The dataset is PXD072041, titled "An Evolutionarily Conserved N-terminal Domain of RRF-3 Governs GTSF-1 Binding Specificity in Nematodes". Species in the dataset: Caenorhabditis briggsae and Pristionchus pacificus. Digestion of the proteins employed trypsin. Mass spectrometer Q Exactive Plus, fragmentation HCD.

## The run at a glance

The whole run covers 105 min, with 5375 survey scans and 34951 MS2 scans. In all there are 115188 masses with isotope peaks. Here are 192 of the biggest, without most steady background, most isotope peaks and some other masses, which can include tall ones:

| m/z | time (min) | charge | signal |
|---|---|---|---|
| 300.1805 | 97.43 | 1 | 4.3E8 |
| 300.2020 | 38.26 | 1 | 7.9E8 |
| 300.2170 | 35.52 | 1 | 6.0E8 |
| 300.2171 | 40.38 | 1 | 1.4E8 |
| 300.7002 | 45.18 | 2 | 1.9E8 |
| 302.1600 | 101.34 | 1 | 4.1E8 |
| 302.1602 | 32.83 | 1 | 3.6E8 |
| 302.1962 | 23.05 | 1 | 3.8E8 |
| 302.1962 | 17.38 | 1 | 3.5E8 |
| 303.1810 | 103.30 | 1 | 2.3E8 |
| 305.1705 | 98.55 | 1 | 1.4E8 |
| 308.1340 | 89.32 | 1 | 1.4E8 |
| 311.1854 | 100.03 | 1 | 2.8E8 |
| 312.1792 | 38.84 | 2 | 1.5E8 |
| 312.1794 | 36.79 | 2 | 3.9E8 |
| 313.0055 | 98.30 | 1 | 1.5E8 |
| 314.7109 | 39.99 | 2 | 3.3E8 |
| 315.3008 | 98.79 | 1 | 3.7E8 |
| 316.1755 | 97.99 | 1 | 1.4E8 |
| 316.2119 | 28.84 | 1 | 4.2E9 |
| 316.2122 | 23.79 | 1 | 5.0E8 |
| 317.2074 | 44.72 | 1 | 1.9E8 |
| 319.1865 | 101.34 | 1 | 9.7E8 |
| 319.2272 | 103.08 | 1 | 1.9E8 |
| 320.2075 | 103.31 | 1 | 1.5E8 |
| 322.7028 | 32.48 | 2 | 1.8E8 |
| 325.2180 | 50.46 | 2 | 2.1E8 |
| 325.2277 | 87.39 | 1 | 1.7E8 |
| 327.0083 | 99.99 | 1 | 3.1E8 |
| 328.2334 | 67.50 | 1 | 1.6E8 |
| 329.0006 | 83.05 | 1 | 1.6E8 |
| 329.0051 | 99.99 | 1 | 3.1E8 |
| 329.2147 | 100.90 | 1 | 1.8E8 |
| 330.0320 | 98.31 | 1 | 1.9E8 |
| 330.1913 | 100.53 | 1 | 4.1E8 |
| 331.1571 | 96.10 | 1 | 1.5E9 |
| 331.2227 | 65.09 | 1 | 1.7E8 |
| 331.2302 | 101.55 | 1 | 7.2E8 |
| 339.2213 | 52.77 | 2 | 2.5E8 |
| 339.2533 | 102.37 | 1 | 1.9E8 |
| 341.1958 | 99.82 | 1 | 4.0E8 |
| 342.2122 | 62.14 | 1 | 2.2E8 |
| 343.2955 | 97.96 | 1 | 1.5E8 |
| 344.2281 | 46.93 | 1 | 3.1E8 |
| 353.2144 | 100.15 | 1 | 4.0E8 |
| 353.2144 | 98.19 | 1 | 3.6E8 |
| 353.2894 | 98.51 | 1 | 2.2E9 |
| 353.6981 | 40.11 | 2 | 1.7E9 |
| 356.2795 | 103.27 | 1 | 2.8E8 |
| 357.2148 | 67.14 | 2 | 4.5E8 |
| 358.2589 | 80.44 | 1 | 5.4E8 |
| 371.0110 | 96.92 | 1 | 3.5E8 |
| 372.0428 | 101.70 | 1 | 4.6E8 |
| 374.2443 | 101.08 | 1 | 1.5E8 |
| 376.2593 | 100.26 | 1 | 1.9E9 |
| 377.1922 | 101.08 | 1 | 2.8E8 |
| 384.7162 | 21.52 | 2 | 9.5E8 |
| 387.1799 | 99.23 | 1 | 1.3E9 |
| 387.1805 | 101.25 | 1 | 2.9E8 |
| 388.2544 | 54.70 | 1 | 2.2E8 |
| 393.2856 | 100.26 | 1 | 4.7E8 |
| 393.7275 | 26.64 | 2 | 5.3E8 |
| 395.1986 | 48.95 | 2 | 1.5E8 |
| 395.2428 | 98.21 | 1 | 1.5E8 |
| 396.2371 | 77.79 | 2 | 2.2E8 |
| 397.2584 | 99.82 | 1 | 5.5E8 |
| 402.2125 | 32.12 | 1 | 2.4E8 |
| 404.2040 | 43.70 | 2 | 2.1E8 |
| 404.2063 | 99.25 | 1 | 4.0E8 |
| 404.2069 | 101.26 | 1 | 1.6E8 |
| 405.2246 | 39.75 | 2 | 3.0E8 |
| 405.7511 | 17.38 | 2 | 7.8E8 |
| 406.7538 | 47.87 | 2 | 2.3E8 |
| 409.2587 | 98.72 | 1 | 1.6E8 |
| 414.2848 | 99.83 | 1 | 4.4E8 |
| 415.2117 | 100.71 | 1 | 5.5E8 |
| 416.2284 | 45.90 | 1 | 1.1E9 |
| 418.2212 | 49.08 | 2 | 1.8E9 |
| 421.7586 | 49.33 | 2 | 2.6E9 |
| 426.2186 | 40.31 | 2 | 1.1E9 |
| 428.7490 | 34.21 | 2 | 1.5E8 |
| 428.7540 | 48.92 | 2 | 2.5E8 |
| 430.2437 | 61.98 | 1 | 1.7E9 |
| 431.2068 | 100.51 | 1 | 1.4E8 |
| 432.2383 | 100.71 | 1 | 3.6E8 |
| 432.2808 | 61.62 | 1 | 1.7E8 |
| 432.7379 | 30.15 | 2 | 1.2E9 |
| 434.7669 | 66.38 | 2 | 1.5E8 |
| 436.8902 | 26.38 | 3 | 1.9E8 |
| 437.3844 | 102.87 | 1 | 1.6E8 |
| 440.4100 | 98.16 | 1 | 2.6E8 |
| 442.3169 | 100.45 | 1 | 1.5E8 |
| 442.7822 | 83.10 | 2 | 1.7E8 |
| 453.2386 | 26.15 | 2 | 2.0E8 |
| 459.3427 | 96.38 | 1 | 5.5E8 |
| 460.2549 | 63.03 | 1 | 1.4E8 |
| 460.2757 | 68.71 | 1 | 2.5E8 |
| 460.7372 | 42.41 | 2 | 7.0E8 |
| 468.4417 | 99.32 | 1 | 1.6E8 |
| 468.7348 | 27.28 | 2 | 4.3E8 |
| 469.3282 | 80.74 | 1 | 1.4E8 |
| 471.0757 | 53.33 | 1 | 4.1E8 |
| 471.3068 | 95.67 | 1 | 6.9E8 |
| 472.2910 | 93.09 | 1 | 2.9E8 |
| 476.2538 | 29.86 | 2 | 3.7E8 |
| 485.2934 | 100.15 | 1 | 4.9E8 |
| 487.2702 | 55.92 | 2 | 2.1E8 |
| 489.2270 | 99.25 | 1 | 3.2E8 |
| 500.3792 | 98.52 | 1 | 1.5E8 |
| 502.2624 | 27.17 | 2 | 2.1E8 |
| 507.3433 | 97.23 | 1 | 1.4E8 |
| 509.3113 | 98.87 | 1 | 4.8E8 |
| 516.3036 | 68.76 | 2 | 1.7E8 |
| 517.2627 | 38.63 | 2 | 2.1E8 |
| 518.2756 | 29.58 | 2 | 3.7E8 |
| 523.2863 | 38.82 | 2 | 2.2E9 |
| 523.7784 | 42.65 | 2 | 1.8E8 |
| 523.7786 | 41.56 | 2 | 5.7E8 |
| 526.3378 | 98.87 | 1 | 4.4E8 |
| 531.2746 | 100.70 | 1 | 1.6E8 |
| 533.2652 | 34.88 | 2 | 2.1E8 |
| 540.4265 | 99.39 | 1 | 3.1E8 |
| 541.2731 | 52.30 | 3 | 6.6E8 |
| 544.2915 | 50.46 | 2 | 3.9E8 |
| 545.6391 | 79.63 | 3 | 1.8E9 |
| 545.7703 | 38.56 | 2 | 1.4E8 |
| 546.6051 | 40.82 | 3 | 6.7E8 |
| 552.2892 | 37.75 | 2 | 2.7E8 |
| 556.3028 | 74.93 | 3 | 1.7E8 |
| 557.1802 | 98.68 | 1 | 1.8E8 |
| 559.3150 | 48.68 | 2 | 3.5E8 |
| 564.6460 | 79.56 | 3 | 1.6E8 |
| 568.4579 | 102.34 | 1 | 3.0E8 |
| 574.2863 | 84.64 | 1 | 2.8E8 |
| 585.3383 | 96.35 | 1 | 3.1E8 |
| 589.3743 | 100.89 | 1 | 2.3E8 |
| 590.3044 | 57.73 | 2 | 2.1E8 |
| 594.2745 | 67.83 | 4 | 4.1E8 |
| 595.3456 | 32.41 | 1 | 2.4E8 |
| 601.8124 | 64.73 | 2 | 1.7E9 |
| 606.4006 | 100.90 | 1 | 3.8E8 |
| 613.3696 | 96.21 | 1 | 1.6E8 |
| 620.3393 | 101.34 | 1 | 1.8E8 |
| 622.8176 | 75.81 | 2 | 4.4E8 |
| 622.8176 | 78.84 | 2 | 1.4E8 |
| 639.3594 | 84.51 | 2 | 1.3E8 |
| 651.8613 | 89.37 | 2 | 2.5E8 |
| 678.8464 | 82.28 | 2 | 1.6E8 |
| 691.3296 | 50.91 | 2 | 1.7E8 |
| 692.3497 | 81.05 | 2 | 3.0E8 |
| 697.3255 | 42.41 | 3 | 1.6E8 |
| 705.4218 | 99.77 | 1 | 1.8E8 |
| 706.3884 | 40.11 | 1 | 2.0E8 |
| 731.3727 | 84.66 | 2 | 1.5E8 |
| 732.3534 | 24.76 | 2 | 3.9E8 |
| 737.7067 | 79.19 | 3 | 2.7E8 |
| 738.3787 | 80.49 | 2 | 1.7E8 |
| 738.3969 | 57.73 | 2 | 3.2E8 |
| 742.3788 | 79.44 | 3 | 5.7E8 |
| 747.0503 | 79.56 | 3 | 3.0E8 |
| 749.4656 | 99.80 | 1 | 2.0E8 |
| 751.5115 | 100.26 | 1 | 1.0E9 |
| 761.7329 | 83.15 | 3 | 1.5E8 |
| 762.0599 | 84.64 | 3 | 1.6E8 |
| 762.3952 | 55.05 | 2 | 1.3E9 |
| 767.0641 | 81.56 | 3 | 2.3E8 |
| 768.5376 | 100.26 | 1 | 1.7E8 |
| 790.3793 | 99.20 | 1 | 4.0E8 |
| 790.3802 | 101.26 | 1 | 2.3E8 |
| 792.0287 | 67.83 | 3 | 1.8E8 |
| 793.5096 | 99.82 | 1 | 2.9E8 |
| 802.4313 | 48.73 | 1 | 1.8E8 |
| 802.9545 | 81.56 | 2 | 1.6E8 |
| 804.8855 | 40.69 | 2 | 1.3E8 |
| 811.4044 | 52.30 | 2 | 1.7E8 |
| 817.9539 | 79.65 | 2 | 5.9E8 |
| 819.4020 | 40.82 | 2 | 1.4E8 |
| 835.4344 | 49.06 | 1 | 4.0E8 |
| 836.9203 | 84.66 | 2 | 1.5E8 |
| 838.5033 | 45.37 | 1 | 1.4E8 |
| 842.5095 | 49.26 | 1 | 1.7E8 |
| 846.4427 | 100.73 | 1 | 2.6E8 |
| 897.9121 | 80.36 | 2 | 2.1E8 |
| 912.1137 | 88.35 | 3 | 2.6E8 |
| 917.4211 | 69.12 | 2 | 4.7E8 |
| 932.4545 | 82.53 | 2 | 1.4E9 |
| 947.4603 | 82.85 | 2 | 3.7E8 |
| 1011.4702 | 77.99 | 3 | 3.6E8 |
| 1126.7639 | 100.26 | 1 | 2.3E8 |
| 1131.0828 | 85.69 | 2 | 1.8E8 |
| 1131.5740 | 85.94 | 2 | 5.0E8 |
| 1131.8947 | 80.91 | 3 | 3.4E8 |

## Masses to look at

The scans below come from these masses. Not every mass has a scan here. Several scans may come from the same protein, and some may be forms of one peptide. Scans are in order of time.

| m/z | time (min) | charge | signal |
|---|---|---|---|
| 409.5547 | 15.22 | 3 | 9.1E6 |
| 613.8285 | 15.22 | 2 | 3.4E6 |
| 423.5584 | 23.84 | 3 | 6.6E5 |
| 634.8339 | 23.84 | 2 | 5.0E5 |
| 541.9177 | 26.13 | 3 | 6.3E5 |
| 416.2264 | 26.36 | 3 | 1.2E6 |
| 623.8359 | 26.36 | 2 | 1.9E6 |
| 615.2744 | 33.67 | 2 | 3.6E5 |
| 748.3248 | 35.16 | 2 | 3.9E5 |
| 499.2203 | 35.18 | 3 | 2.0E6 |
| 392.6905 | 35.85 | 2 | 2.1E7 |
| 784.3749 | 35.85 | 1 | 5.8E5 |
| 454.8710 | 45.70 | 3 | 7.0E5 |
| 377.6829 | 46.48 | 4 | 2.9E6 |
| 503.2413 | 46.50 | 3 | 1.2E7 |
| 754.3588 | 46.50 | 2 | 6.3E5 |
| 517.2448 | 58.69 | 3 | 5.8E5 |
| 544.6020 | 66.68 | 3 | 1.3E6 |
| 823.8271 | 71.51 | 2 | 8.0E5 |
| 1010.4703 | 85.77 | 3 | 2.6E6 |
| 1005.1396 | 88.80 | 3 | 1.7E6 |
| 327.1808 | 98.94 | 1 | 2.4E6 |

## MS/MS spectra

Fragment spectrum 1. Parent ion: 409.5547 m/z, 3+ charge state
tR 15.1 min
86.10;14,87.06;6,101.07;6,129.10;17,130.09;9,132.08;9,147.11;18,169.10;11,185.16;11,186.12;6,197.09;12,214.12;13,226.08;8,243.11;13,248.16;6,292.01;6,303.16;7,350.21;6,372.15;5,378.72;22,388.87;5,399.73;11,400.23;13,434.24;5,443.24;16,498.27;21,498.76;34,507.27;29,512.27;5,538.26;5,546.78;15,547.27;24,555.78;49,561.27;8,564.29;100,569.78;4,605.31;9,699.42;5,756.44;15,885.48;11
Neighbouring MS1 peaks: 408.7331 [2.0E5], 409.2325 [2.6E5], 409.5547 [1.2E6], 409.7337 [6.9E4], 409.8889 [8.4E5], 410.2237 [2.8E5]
Top candidate: VNQEGPRPTTK [0.99]
Source protein: Lam-2 (WBGene00276112, A0A2A6CR85, Pristionchus pacificus)
Peak annotations: 147.11 [y1], 248.16 [y2], 699.42 [y6], 350.21 [y6++], 756.44 [y7], 378.72 [y7++], 885.48 [y8], 443.24 [y8++], 507.27 [y9++], 564.29 [y10++], 214.12 [b2], 129.10 [y1-H2O], 130.09 [y1-NH3], 434.24 [y8-H2O++], 498.27 [y9-H2O++], 498.76 [y9-NH3++], 555.78 [y10-NH3++], 197.09 [b2-NH3], 186.12 [a2], 243.11 [int NQ], 372.15 [int NQE], 87.06 [immonium N], 101.07 [immonium Q]

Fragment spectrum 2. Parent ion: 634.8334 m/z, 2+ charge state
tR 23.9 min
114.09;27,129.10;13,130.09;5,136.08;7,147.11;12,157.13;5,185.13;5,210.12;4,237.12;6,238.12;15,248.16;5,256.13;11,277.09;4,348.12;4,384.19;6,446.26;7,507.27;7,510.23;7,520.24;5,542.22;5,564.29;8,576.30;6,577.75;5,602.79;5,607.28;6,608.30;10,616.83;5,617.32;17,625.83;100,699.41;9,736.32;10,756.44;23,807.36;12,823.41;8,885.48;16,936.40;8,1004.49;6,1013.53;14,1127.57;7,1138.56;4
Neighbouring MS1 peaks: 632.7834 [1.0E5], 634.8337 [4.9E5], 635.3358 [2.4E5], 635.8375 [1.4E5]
Against scan 1, this peptide measures about 42.01 Da heavier. Recurring here: that scan's y1, y2, y6, y7, y8, y9++ and y10++. Moved by the same mass: scan 1's b2 to 256.13.
Top candidate: [+42.0106]-VNQEGPRPTTK [0.85]
Source protein: Lam-2 (WBGene00276112, A0A2A6CR85, Pristionchus pacificus)
Peak annotations: 147.11 [y1], 248.16 [y2], 446.26 [y4], 699.41 [y6], 756.44 [y7], 885.48 [y8], 1013.53 [y9], 507.27 [y9++], 1127.57 [y10], 564.29 [y10++], 256.13 [b2], 384.19 [b3], 823.41 [b7], 129.10 [y1-H2O], 130.09 [y1-NH3], 238.12 [b2-H2O], 1004.49 [b9-NH3], 114.09 [a1], 625.83 [parent-H2O++]

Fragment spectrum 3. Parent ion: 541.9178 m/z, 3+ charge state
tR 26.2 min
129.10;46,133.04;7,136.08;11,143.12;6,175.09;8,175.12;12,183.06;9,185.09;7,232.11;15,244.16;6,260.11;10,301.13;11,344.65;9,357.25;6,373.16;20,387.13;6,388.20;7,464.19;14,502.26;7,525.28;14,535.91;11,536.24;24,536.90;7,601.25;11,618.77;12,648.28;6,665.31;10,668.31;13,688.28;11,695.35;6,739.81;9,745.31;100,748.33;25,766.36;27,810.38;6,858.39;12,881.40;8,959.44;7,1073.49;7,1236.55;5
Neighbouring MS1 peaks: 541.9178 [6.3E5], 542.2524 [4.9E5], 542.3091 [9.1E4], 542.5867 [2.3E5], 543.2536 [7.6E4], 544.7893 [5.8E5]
Top candidate: KC[+57.0215]VYNTIGSHC[+57.0215]ER [0.99]
Source protein: Lam-2 (WBGene00276112, A0A2A6CR85, Pristionchus pacificus)
Peak annotations: 175.12 [y1], 464.19 [y3], 601.25 [y4], 301.13 [y4++], 688.28 [y5], 344.65 [y5++], 745.31 [y6], 373.16 [y6++], 858.39 [y7], 959.44 [y8], 1073.49 [y9], 1236.55 [y10], 618.77 [y10++], 668.31 [y11++], 748.33 [y12++], 388.20 [b3], 665.31 [b5], 766.36 [b6], 739.81 [y12-NH3++], 648.28 [b5-NH3], 535.91 [parent-H2O+++], 536.24 [parent-NH3+++], 232.11 [int C[+57.0215]V-CO], 260.11 [int C[+57.0215]V], 133.04 [immonium C(cam)], 136.08 [immonium Y]

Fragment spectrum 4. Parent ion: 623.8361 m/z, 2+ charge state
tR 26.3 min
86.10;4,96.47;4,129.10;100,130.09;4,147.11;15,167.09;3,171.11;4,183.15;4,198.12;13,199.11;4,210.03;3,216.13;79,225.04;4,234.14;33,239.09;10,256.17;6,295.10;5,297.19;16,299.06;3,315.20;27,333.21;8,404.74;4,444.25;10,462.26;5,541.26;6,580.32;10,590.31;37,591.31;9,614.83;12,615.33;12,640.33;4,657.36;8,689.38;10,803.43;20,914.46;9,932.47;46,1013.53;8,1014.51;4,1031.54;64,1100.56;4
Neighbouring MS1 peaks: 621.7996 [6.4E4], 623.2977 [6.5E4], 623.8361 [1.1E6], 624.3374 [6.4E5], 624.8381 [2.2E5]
Top candidate: SKVENVGAEVSK [0.99]
Source protein: Lam-2 (WBGene00276112, A0A2A6CR85, Pristionchus pacificus)
Peak annotations: 147.11 [y1], 234.14 [y2], 333.21 [y3], 462.26 [y4], 590.31 [y6], 689.38 [y7], 803.43 [y8], 932.47 [y9], 1031.54 [y10], 580.32 [y11++], 216.13 [b2], 315.20 [b3], 444.25 [b4], 657.36 [b6], 914.46 [b9], 1013.53 [b10], 1100.56 [b11], 129.10 [y1-H2O], 130.09 [y1-NH3], 1014.51 [y10-NH3], 198.12 [b2-H2O], 199.11 [b2-NH3], 297.19 [b3-H2O], 541.26 [b5-NH3], 640.33 [b6-NH3], 614.83 [parent-H2O++], 615.33 [parent-NH3++]

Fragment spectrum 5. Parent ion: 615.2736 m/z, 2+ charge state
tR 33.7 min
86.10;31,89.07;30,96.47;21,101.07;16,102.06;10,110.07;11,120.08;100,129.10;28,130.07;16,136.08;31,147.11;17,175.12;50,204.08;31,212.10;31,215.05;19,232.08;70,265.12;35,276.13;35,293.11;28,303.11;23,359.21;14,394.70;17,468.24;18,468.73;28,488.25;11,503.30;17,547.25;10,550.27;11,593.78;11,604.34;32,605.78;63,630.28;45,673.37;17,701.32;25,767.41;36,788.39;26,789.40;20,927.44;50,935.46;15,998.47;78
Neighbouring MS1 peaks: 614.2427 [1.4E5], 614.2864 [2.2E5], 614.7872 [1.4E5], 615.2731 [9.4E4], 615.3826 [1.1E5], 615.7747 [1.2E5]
Top candidate: AC[+57.0215]AC[+57.0215]YTAGTVR [0.99]
Source protein: Lam-2 (WBGene00276112, A0A2A6CR85, Pristionchus pacificus)
Peak annotations: 175.12 [y1], 503.30 [y5], 604.34 [y6], 767.41 [y7], 927.44 [y8], 998.47 [y9], 232.08 [b2], 303.11 [b3], 204.08 [a2], 136.08 [immonium Y]

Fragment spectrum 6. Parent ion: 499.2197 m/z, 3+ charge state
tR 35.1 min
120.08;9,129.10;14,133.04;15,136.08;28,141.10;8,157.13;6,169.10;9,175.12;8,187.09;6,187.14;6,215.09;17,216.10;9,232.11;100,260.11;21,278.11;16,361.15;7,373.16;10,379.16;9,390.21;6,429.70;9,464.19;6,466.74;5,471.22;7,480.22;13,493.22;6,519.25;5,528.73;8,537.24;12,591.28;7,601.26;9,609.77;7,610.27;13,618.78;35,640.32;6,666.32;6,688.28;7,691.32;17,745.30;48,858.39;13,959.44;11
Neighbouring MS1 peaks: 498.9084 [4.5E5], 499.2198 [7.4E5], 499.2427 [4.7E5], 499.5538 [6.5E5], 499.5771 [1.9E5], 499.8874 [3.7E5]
Relative to scan 3, this peptide measures about 128.09 Da lighter. Recurring here: that scan's y3, y4, y5, y6, y6++, y7, y8 and y10++. Shifted by that mass: scan 3's b3 to 260.11 (b2 here).
Top candidate: C[+57.0215]VYNTIGSHC[+57.0215]ER [0.99]
Source protein: Lam-2 (WBGene00276112, A0A2A6CR85, Pristionchus pacificus)
Peak annotations: 175.12 [y1], 464.19 [y3], 601.26 [y4], 688.28 [y5], 745.30 [y6], 373.16 [y6++], 858.39 [y7], 429.70 [y7++], 959.44 [y8], 480.22 [y8++], 537.24 [y9++], 618.78 [y10++], 260.11 [b2], 471.22 [y8-H2O++], 528.73 [y9-NH3++], 609.77 [y10-H2O++], 610.27 [y10-NH3++], 133.04 [a1], 232.11 [a2], 493.22 [parent-H2O+++], 216.10 [int NT], 278.11 [int YN], 361.15 [int YNT-H2O], 379.16 [int YNT], 136.08 [immonium Y]

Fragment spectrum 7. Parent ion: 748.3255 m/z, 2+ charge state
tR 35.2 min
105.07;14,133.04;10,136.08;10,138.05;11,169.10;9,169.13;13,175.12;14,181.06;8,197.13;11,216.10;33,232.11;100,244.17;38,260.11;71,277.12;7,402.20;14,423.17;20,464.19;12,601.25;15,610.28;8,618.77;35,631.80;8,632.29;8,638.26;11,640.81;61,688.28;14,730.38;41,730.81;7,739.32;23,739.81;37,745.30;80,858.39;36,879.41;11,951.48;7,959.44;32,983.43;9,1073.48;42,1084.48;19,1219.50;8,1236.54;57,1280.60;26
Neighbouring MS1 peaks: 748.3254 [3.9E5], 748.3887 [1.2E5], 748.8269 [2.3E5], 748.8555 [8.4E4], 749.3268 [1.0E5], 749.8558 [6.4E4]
The same neutral mass as scan 6, at another charge and at about the same time. The peaks in common include scan 6's y1, y3, y4, y5, y6, y7, y8 and y10++.
Top candidate: C[+57.0215]VYNTIGSHC[+57.0215]ER [0.99]
Source protein: Lam-2 (WBGene00276112, A0A2A6CR85, Pristionchus pacificus)
Peak annotations: 175.12 [y1], 464.19 [y3], 601.25 [y4], 688.28 [y5], 745.30 [y6], 858.39 [y7], 959.44 [y8], 1073.48 [y9], 1236.54 [y10], 618.77 [y10++], 260.11 [b2], 423.17 [b3], 638.26 [b5], 133.04 [a1], 232.11 [a2], 739.32 [parent-H2O++], 739.81 [parent-NH3++], 216.10 [int NT], 136.08 [immonium Y]

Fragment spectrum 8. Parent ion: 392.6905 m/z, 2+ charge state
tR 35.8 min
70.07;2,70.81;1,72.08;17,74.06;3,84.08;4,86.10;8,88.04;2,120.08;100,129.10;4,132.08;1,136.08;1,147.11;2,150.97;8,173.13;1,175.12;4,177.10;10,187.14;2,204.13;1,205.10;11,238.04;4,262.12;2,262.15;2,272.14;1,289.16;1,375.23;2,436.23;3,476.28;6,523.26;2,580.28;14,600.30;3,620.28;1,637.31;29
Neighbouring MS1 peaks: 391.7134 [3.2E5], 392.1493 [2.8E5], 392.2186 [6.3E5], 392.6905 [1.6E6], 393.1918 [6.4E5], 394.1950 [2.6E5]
Top candidate: FGGSFNR [0.99]
Source protein: Lam-2 (WBGene00276112, A0A2A6CR85, Pristionchus pacificus)
Peak annotations: 175.12 [y1], 289.16 [y2], 436.23 [y3], 523.26 [y4], 580.28 [y5], 637.31 [y6], 205.10 [b2], 262.12 [b3], 272.14 [y2-NH3], 620.28 [y6-NH3], 177.10 [a2], 120.08 [immonium F]

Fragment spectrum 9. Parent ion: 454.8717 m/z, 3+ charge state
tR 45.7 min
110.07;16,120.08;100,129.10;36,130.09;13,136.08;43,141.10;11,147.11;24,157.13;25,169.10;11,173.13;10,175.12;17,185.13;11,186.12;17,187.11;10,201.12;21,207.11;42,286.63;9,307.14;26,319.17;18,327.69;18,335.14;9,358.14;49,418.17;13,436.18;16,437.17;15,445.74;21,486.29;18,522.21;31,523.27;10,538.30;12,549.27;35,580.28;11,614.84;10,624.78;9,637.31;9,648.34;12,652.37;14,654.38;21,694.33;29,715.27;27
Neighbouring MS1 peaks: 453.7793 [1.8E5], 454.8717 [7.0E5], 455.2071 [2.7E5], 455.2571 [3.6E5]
Top candidate: PSHDYDVLEC[+57.0215]K [0.99]
Source protein: Lam-2 (WBGene00276112, A0A2A6CR85, Pristionchus pacificus)
Peak annotations: 147.11 [y1], 307.14 [y2], 436.18 [y3], 549.27 [y4], 648.34 [y5], 437.17 [b4], 715.27 [b6], 358.14 [b6++], 129.10 [y1-H2O], 130.09 [y1-NH3], 418.17 [y3-H2O], 110.07 [immonium H], 136.08 [immonium Y]

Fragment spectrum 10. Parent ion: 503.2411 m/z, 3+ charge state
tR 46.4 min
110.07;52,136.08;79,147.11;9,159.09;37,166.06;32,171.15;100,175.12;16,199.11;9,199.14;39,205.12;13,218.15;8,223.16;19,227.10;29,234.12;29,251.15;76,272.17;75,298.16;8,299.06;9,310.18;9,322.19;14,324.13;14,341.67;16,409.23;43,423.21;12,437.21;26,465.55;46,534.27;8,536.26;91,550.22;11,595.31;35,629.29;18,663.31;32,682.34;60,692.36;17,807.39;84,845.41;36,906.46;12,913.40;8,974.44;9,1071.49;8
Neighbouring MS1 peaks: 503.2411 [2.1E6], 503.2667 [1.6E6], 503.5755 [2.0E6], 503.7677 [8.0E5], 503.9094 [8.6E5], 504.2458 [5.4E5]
Top candidate: LHADPEYSWHPR [0.99]
Source protein: Lam-2 (WBGene00276112, A0A2A6CR85, Pristionchus pacificus)
Peak annotations: 175.12 [y1], 272.17 [y2], 409.23 [y3], 205.12 [y3++], 595.31 [y4], 298.16 [y4++], 682.34 [y5], 341.67 [y5++], 845.41 [y6], 423.21 [y6++], 974.44 [y7], 1071.49 [y8], 629.29 [y10++], 465.55 [y11+++], 251.15 [b2], 322.19 [b3], 437.21 [b4], 534.27 [b5], 663.31 [b6], 913.40 [b8], 223.16 [a2], 199.11 [int PE-CO], 227.10 [int PE], 324.13 [int HAD], 110.07 [immonium H], 136.08 [immonium Y], 159.09 [immonium W]

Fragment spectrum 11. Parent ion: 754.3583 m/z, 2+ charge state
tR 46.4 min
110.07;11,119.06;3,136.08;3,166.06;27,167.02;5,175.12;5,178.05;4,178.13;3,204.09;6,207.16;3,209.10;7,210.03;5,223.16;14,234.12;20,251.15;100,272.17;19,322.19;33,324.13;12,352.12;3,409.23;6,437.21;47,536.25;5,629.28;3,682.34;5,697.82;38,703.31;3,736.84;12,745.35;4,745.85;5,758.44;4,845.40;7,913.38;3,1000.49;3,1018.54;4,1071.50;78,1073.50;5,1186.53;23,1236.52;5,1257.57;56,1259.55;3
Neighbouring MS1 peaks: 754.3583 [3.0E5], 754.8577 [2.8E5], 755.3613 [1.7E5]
Same neutral mass as scan 10, in a different charge state and at about the same time. Shared peaks include scan 10's b4, y1, y2, y3, y5, y6, y8 and y10++.
Top candidate: LHADPEYSWHPR [0.99]
Source protein: Lam-2 (WBGene00276112, A0A2A6CR85, Pristionchus pacificus)
Peak annotations: 175.12 [y1], 272.17 [y2], 409.23 [y3], 682.34 [y5], 845.40 [y6], 1071.50 [y8], 536.25 [y8++], 1186.53 [y9], 1257.57 [y10], 629.28 [y10++], 697.82 [y11++], 251.15 [b2], 322.19 [b3], 437.21 [b4], 223.16 [a2], 745.35 [parent-H2O++], 745.85 [parent-NH3++], 209.10 [int HA], 324.13 [int HAD], 110.07 [immonium H], 136.08 [immonium Y]

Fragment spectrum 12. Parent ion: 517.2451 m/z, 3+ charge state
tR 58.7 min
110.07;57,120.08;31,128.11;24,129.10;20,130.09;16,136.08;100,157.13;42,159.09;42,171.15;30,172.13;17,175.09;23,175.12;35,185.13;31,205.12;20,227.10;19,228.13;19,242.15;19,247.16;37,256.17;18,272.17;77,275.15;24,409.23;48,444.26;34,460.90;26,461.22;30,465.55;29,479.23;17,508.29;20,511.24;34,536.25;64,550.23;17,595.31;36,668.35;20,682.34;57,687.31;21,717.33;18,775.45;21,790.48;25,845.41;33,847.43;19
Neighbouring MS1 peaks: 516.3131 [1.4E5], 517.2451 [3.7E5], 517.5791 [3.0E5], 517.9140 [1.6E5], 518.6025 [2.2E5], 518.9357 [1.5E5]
Compared with scan 11, this peptide measures about 42.01 Da heavier. Shared peaks include that scan's y1, y2, y3, y5, y6 and y8++. Moved by the same mass: scan 11's b4 to 479.23.
Top candidate: [+42.0106]-LHADPEYSWHPR [0.90]
Source protein: Lam-2 (WBGene00276112, A0A2A6CR85, Pristionchus pacificus)
Peak annotations: 175.12 [y1], 272.17 [y2], 409.23 [y3], 205.12 [y3++], 595.31 [y4], 682.34 [y5], 845.41 [y6], 536.25 [y8++], 465.55 [y11+++], 479.23 [b4], 275.15 [b2-H2O], 461.22 [b4-H2O], 687.31 [b6-H2O], 128.11 [a1], 511.24 [parent-H2O+++], 227.10 [int PE], 110.07 [immonium H], 136.08 [immonium Y], 159.09 [immonium W]

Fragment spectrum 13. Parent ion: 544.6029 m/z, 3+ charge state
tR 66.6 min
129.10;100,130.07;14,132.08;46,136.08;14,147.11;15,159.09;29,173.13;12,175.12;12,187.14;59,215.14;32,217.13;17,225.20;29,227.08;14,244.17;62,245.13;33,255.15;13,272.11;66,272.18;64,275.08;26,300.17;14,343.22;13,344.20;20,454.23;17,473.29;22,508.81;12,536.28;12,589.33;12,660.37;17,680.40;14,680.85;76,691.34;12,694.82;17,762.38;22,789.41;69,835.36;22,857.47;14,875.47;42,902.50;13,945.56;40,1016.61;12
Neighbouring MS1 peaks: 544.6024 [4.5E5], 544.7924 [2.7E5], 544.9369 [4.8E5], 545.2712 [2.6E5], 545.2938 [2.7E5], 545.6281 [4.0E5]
Top candidate: C[+39.9949]KPGYWGDALKEPK [0.40]
Source protein: Lam-2 (WBGene00276112, A0A2A6CR85, Pristionchus pacificus), if the peptide is right
Peak annotations: 147.11 [y1], 244.17 [y2], 343.22 [y6++], 857.47 [y8], 680.85 [y12++], 272.11 [b2], 694.82 [b12++], 129.10 [y1-H2O], 136.08 [immonium Y], 159.09 [immonium W]

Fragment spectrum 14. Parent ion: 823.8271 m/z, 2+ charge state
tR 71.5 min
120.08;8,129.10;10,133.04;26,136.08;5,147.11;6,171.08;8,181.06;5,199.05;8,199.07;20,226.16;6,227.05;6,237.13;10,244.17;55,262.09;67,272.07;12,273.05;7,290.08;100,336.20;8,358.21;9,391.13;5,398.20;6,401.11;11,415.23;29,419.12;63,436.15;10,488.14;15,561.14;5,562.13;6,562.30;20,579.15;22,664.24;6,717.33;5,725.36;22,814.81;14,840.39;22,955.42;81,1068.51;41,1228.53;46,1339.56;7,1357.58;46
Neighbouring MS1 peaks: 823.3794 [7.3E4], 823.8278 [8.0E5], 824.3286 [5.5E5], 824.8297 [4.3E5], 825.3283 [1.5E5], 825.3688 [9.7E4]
Top candidate: C[+57.0215]EEC[+57.0215]IDDYFGNPK [0.99]
Source protein: Lam-2 (WBGene00276112, A0A2A6CR85, Pristionchus pacificus)
Peak annotations: 147.11 [y1], 244.17 [y2], 358.21 [y3], 415.23 [y4], 562.30 [y5], 725.36 [y6], 840.39 [y7], 955.42 [y8], 1068.51 [y9], 1228.53 [y10], 1357.58 [y11], 290.08 [b2], 419.12 [b3], 579.15 [b4], 129.10 [y1-H2O], 226.16 [y2-H2O], 398.20 [y4-NH3], 1339.56 [y11-H2O], 272.07 [b2-H2O], 401.11 [b3-H2O], 561.14 [b4-H2O], 133.04 [a1], 262.09 [a2], 391.13 [a3], 120.08 [immonium F], 136.08 [immonium Y]

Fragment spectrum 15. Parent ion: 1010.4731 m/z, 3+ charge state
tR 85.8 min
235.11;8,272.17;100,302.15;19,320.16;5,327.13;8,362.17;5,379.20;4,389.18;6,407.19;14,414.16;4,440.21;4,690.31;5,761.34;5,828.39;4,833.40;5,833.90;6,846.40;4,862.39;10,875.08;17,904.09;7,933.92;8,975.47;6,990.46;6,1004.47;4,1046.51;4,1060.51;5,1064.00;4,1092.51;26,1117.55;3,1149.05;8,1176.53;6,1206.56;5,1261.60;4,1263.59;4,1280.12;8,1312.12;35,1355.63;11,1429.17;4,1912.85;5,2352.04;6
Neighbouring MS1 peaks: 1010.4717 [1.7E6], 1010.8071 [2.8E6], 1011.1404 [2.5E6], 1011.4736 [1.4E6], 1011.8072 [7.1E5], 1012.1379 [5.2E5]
Top candidate: ATFSPNDIGFLSSFHM[+15.9949]GSAALTASSEDPR [0.99]
Source protein: Lam-2 (WBGene00276112, A0A2A6CR85, Pristionchus pacificus)
Peak annotations: 272.17 [y2], 690.31 [y6], 761.34 [y7], 862.39 [y8], 975.47 [y9], 1046.51 [y10], 1117.55 [y11], 1261.60 [y13], 933.92 [y18++], 990.46 [y19++], 1064.00 [y20++], 1092.51 [y21++], 1149.05 [y22++], 1206.56 [y23++], 1263.59 [y24++], 1312.12 [y25++], 1355.63 [y26++], 904.09 [y26+++], 1429.17 [y27++], 320.16 [b3], 407.19 [b4], 846.40 [b8], 1912.85 [b18], 1060.51 [y21-CH4SO++], 302.15 [b3-H2O], 389.18 [b4-H2O], 828.39 [b8-H2O], 379.20 [a4], 1004.47 [parent-H2O+++], 235.11 [int FS], 327.13 [int PND], 414.16 [int SPND], 440.21 [int PNDI]

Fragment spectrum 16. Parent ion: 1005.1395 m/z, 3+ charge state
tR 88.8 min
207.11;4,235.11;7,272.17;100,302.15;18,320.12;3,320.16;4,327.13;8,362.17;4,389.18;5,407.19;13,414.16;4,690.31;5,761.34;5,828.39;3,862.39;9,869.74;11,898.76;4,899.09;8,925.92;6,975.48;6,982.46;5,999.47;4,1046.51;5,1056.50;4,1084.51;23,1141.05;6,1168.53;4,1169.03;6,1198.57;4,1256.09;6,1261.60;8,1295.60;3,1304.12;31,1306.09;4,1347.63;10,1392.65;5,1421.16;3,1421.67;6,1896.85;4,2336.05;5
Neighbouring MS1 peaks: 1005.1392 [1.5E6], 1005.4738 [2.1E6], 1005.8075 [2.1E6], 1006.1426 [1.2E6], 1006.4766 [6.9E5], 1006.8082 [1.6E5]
Against scan 15, the neutral mass is about 16.00 Da lighter. The peaks in common include that scan's b4, y2, y6, y7, y8, y9, y10 and y13. Moved by the same mass, divided by the ion's charge: that scan's b18 to 1896.85, y18++ to 925.92, y19++ to 982.46, y21++ to 1084.51, y22++ to 1141.05.
Top candidate: ATFSPNDIGFLSSFHMGSAALTASSEDPR [0.99]
Source protein: Lam-2 (WBGene00276112, A0A2A6CR85, Pristionchus pacificus)
Peak annotations: 272.17 [y2], 690.31 [y6], 761.34 [y7], 862.39 [y8], 975.48 [y9], 1046.51 [y10], 1261.60 [y13], 1392.65 [y14], 925.92 [y18++], 982.46 [y19++], 1084.51 [y21++], 1141.05 [y22++], 1198.57 [y23++], 1304.12 [y25++], 1347.63 [y26++], 898.76 [y26+++], 1421.16 [y27++], 320.16 [b3], 407.19 [b4], 1896.85 [b18], 1295.60 [y25-NH3++], 302.15 [b3-H2O], 389.18 [b4-H2O], 828.39 [b8-H2O], 999.47 [parent-NH3+++], 207.11 [int FS-CO], 235.11 [int FS], 327.13 [int PND], 414.16 [int SPND], 899.09 [y26+++ M+1], 1421.67 [y27++ M+1]

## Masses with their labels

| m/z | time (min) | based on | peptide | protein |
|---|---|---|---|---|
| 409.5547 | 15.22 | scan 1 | VNQEGPRPTTK | Lam-2 (A0A2A6CR85) |
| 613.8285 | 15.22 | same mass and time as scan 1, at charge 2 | VNQEGPRPTTK | Lam-2 (A0A2A6CR85) |
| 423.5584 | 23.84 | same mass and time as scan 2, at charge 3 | [+42.0106]-VNQEGPRPTTK | Lam-2 (A0A2A6CR85) |
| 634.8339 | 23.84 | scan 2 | [+42.0106]-VNQEGPRPTTK | Lam-2 (A0A2A6CR85) |
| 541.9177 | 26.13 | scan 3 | KC[+57.0215]VYNTIGSHC[+57.0215]ER | Lam-2 (A0A2A6CR85) |
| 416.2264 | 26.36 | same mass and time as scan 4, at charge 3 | SKVENVGAEVSK | Lam-2 (A0A2A6CR85) |
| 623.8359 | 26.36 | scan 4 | SKVENVGAEVSK | Lam-2 (A0A2A6CR85) |
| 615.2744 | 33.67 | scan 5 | AC[+57.0215]AC[+57.0215]YTAGTVR | Lam-2 (A0A2A6CR85) |
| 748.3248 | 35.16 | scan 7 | C[+57.0215]VYNTIGSHC[+57.0215]ER | Lam-2 (A0A2A6CR85) |
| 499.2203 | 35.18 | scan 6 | C[+57.0215]VYNTIGSHC[+57.0215]ER | Lam-2 (A0A2A6CR85) |
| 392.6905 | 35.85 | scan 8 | FGGSFNR | Lam-2 (A0A2A6CR85) |
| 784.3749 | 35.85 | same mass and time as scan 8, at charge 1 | FGGSFNR | Lam-2 (A0A2A6CR85) |
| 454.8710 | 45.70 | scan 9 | PSHDYDVLEC[+57.0215]K | Lam-2 (A0A2A6CR85) |
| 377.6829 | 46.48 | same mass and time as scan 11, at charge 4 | LHADPEYSWHPR | Lam-2 (A0A2A6CR85) |
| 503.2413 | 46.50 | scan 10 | LHADPEYSWHPR | Lam-2 (A0A2A6CR85) |
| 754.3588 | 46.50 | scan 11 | LHADPEYSWHPR | Lam-2 (A0A2A6CR85) |
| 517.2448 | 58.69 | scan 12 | [+42.0106]-LHADPEYSWHPR | Lam-2 (A0A2A6CR85) |
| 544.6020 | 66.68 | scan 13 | C[+39.9949]KPGYWGDALKEPK (only a guess) | Lam-2 (A0A2A6CR85), if the peptide is right |
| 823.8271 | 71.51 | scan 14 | C[+57.0215]EEC[+57.0215]IDDYFGNPK | Lam-2 (A0A2A6CR85) |
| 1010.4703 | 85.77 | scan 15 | ATFSPNDIGFLSSFHM[+15.9949]GSAALTASSEDPR | Lam-2 (A0A2A6CR85) |
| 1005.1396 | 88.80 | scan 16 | ATFSPNDIGFLSSFHMGSAALTASSEDPR | Lam-2 (A0A2A6CR85) |
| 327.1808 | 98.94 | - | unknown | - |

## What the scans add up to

- Scans 1, 2, 3, 4, 5, 6, 7, 8, 9, 10, 11, 12, 14, 15 and 16: 10 peptides of Lam-2 (WBGene00276112, A0A2A6CR85, Pristionchus pacificus). These scans cover residues 591-601, 637-648, 668-696, 728-734, 817-829, 860-872, 891-912 and 1085-1096 of its 1614 residues. Scan 13 may belong here too.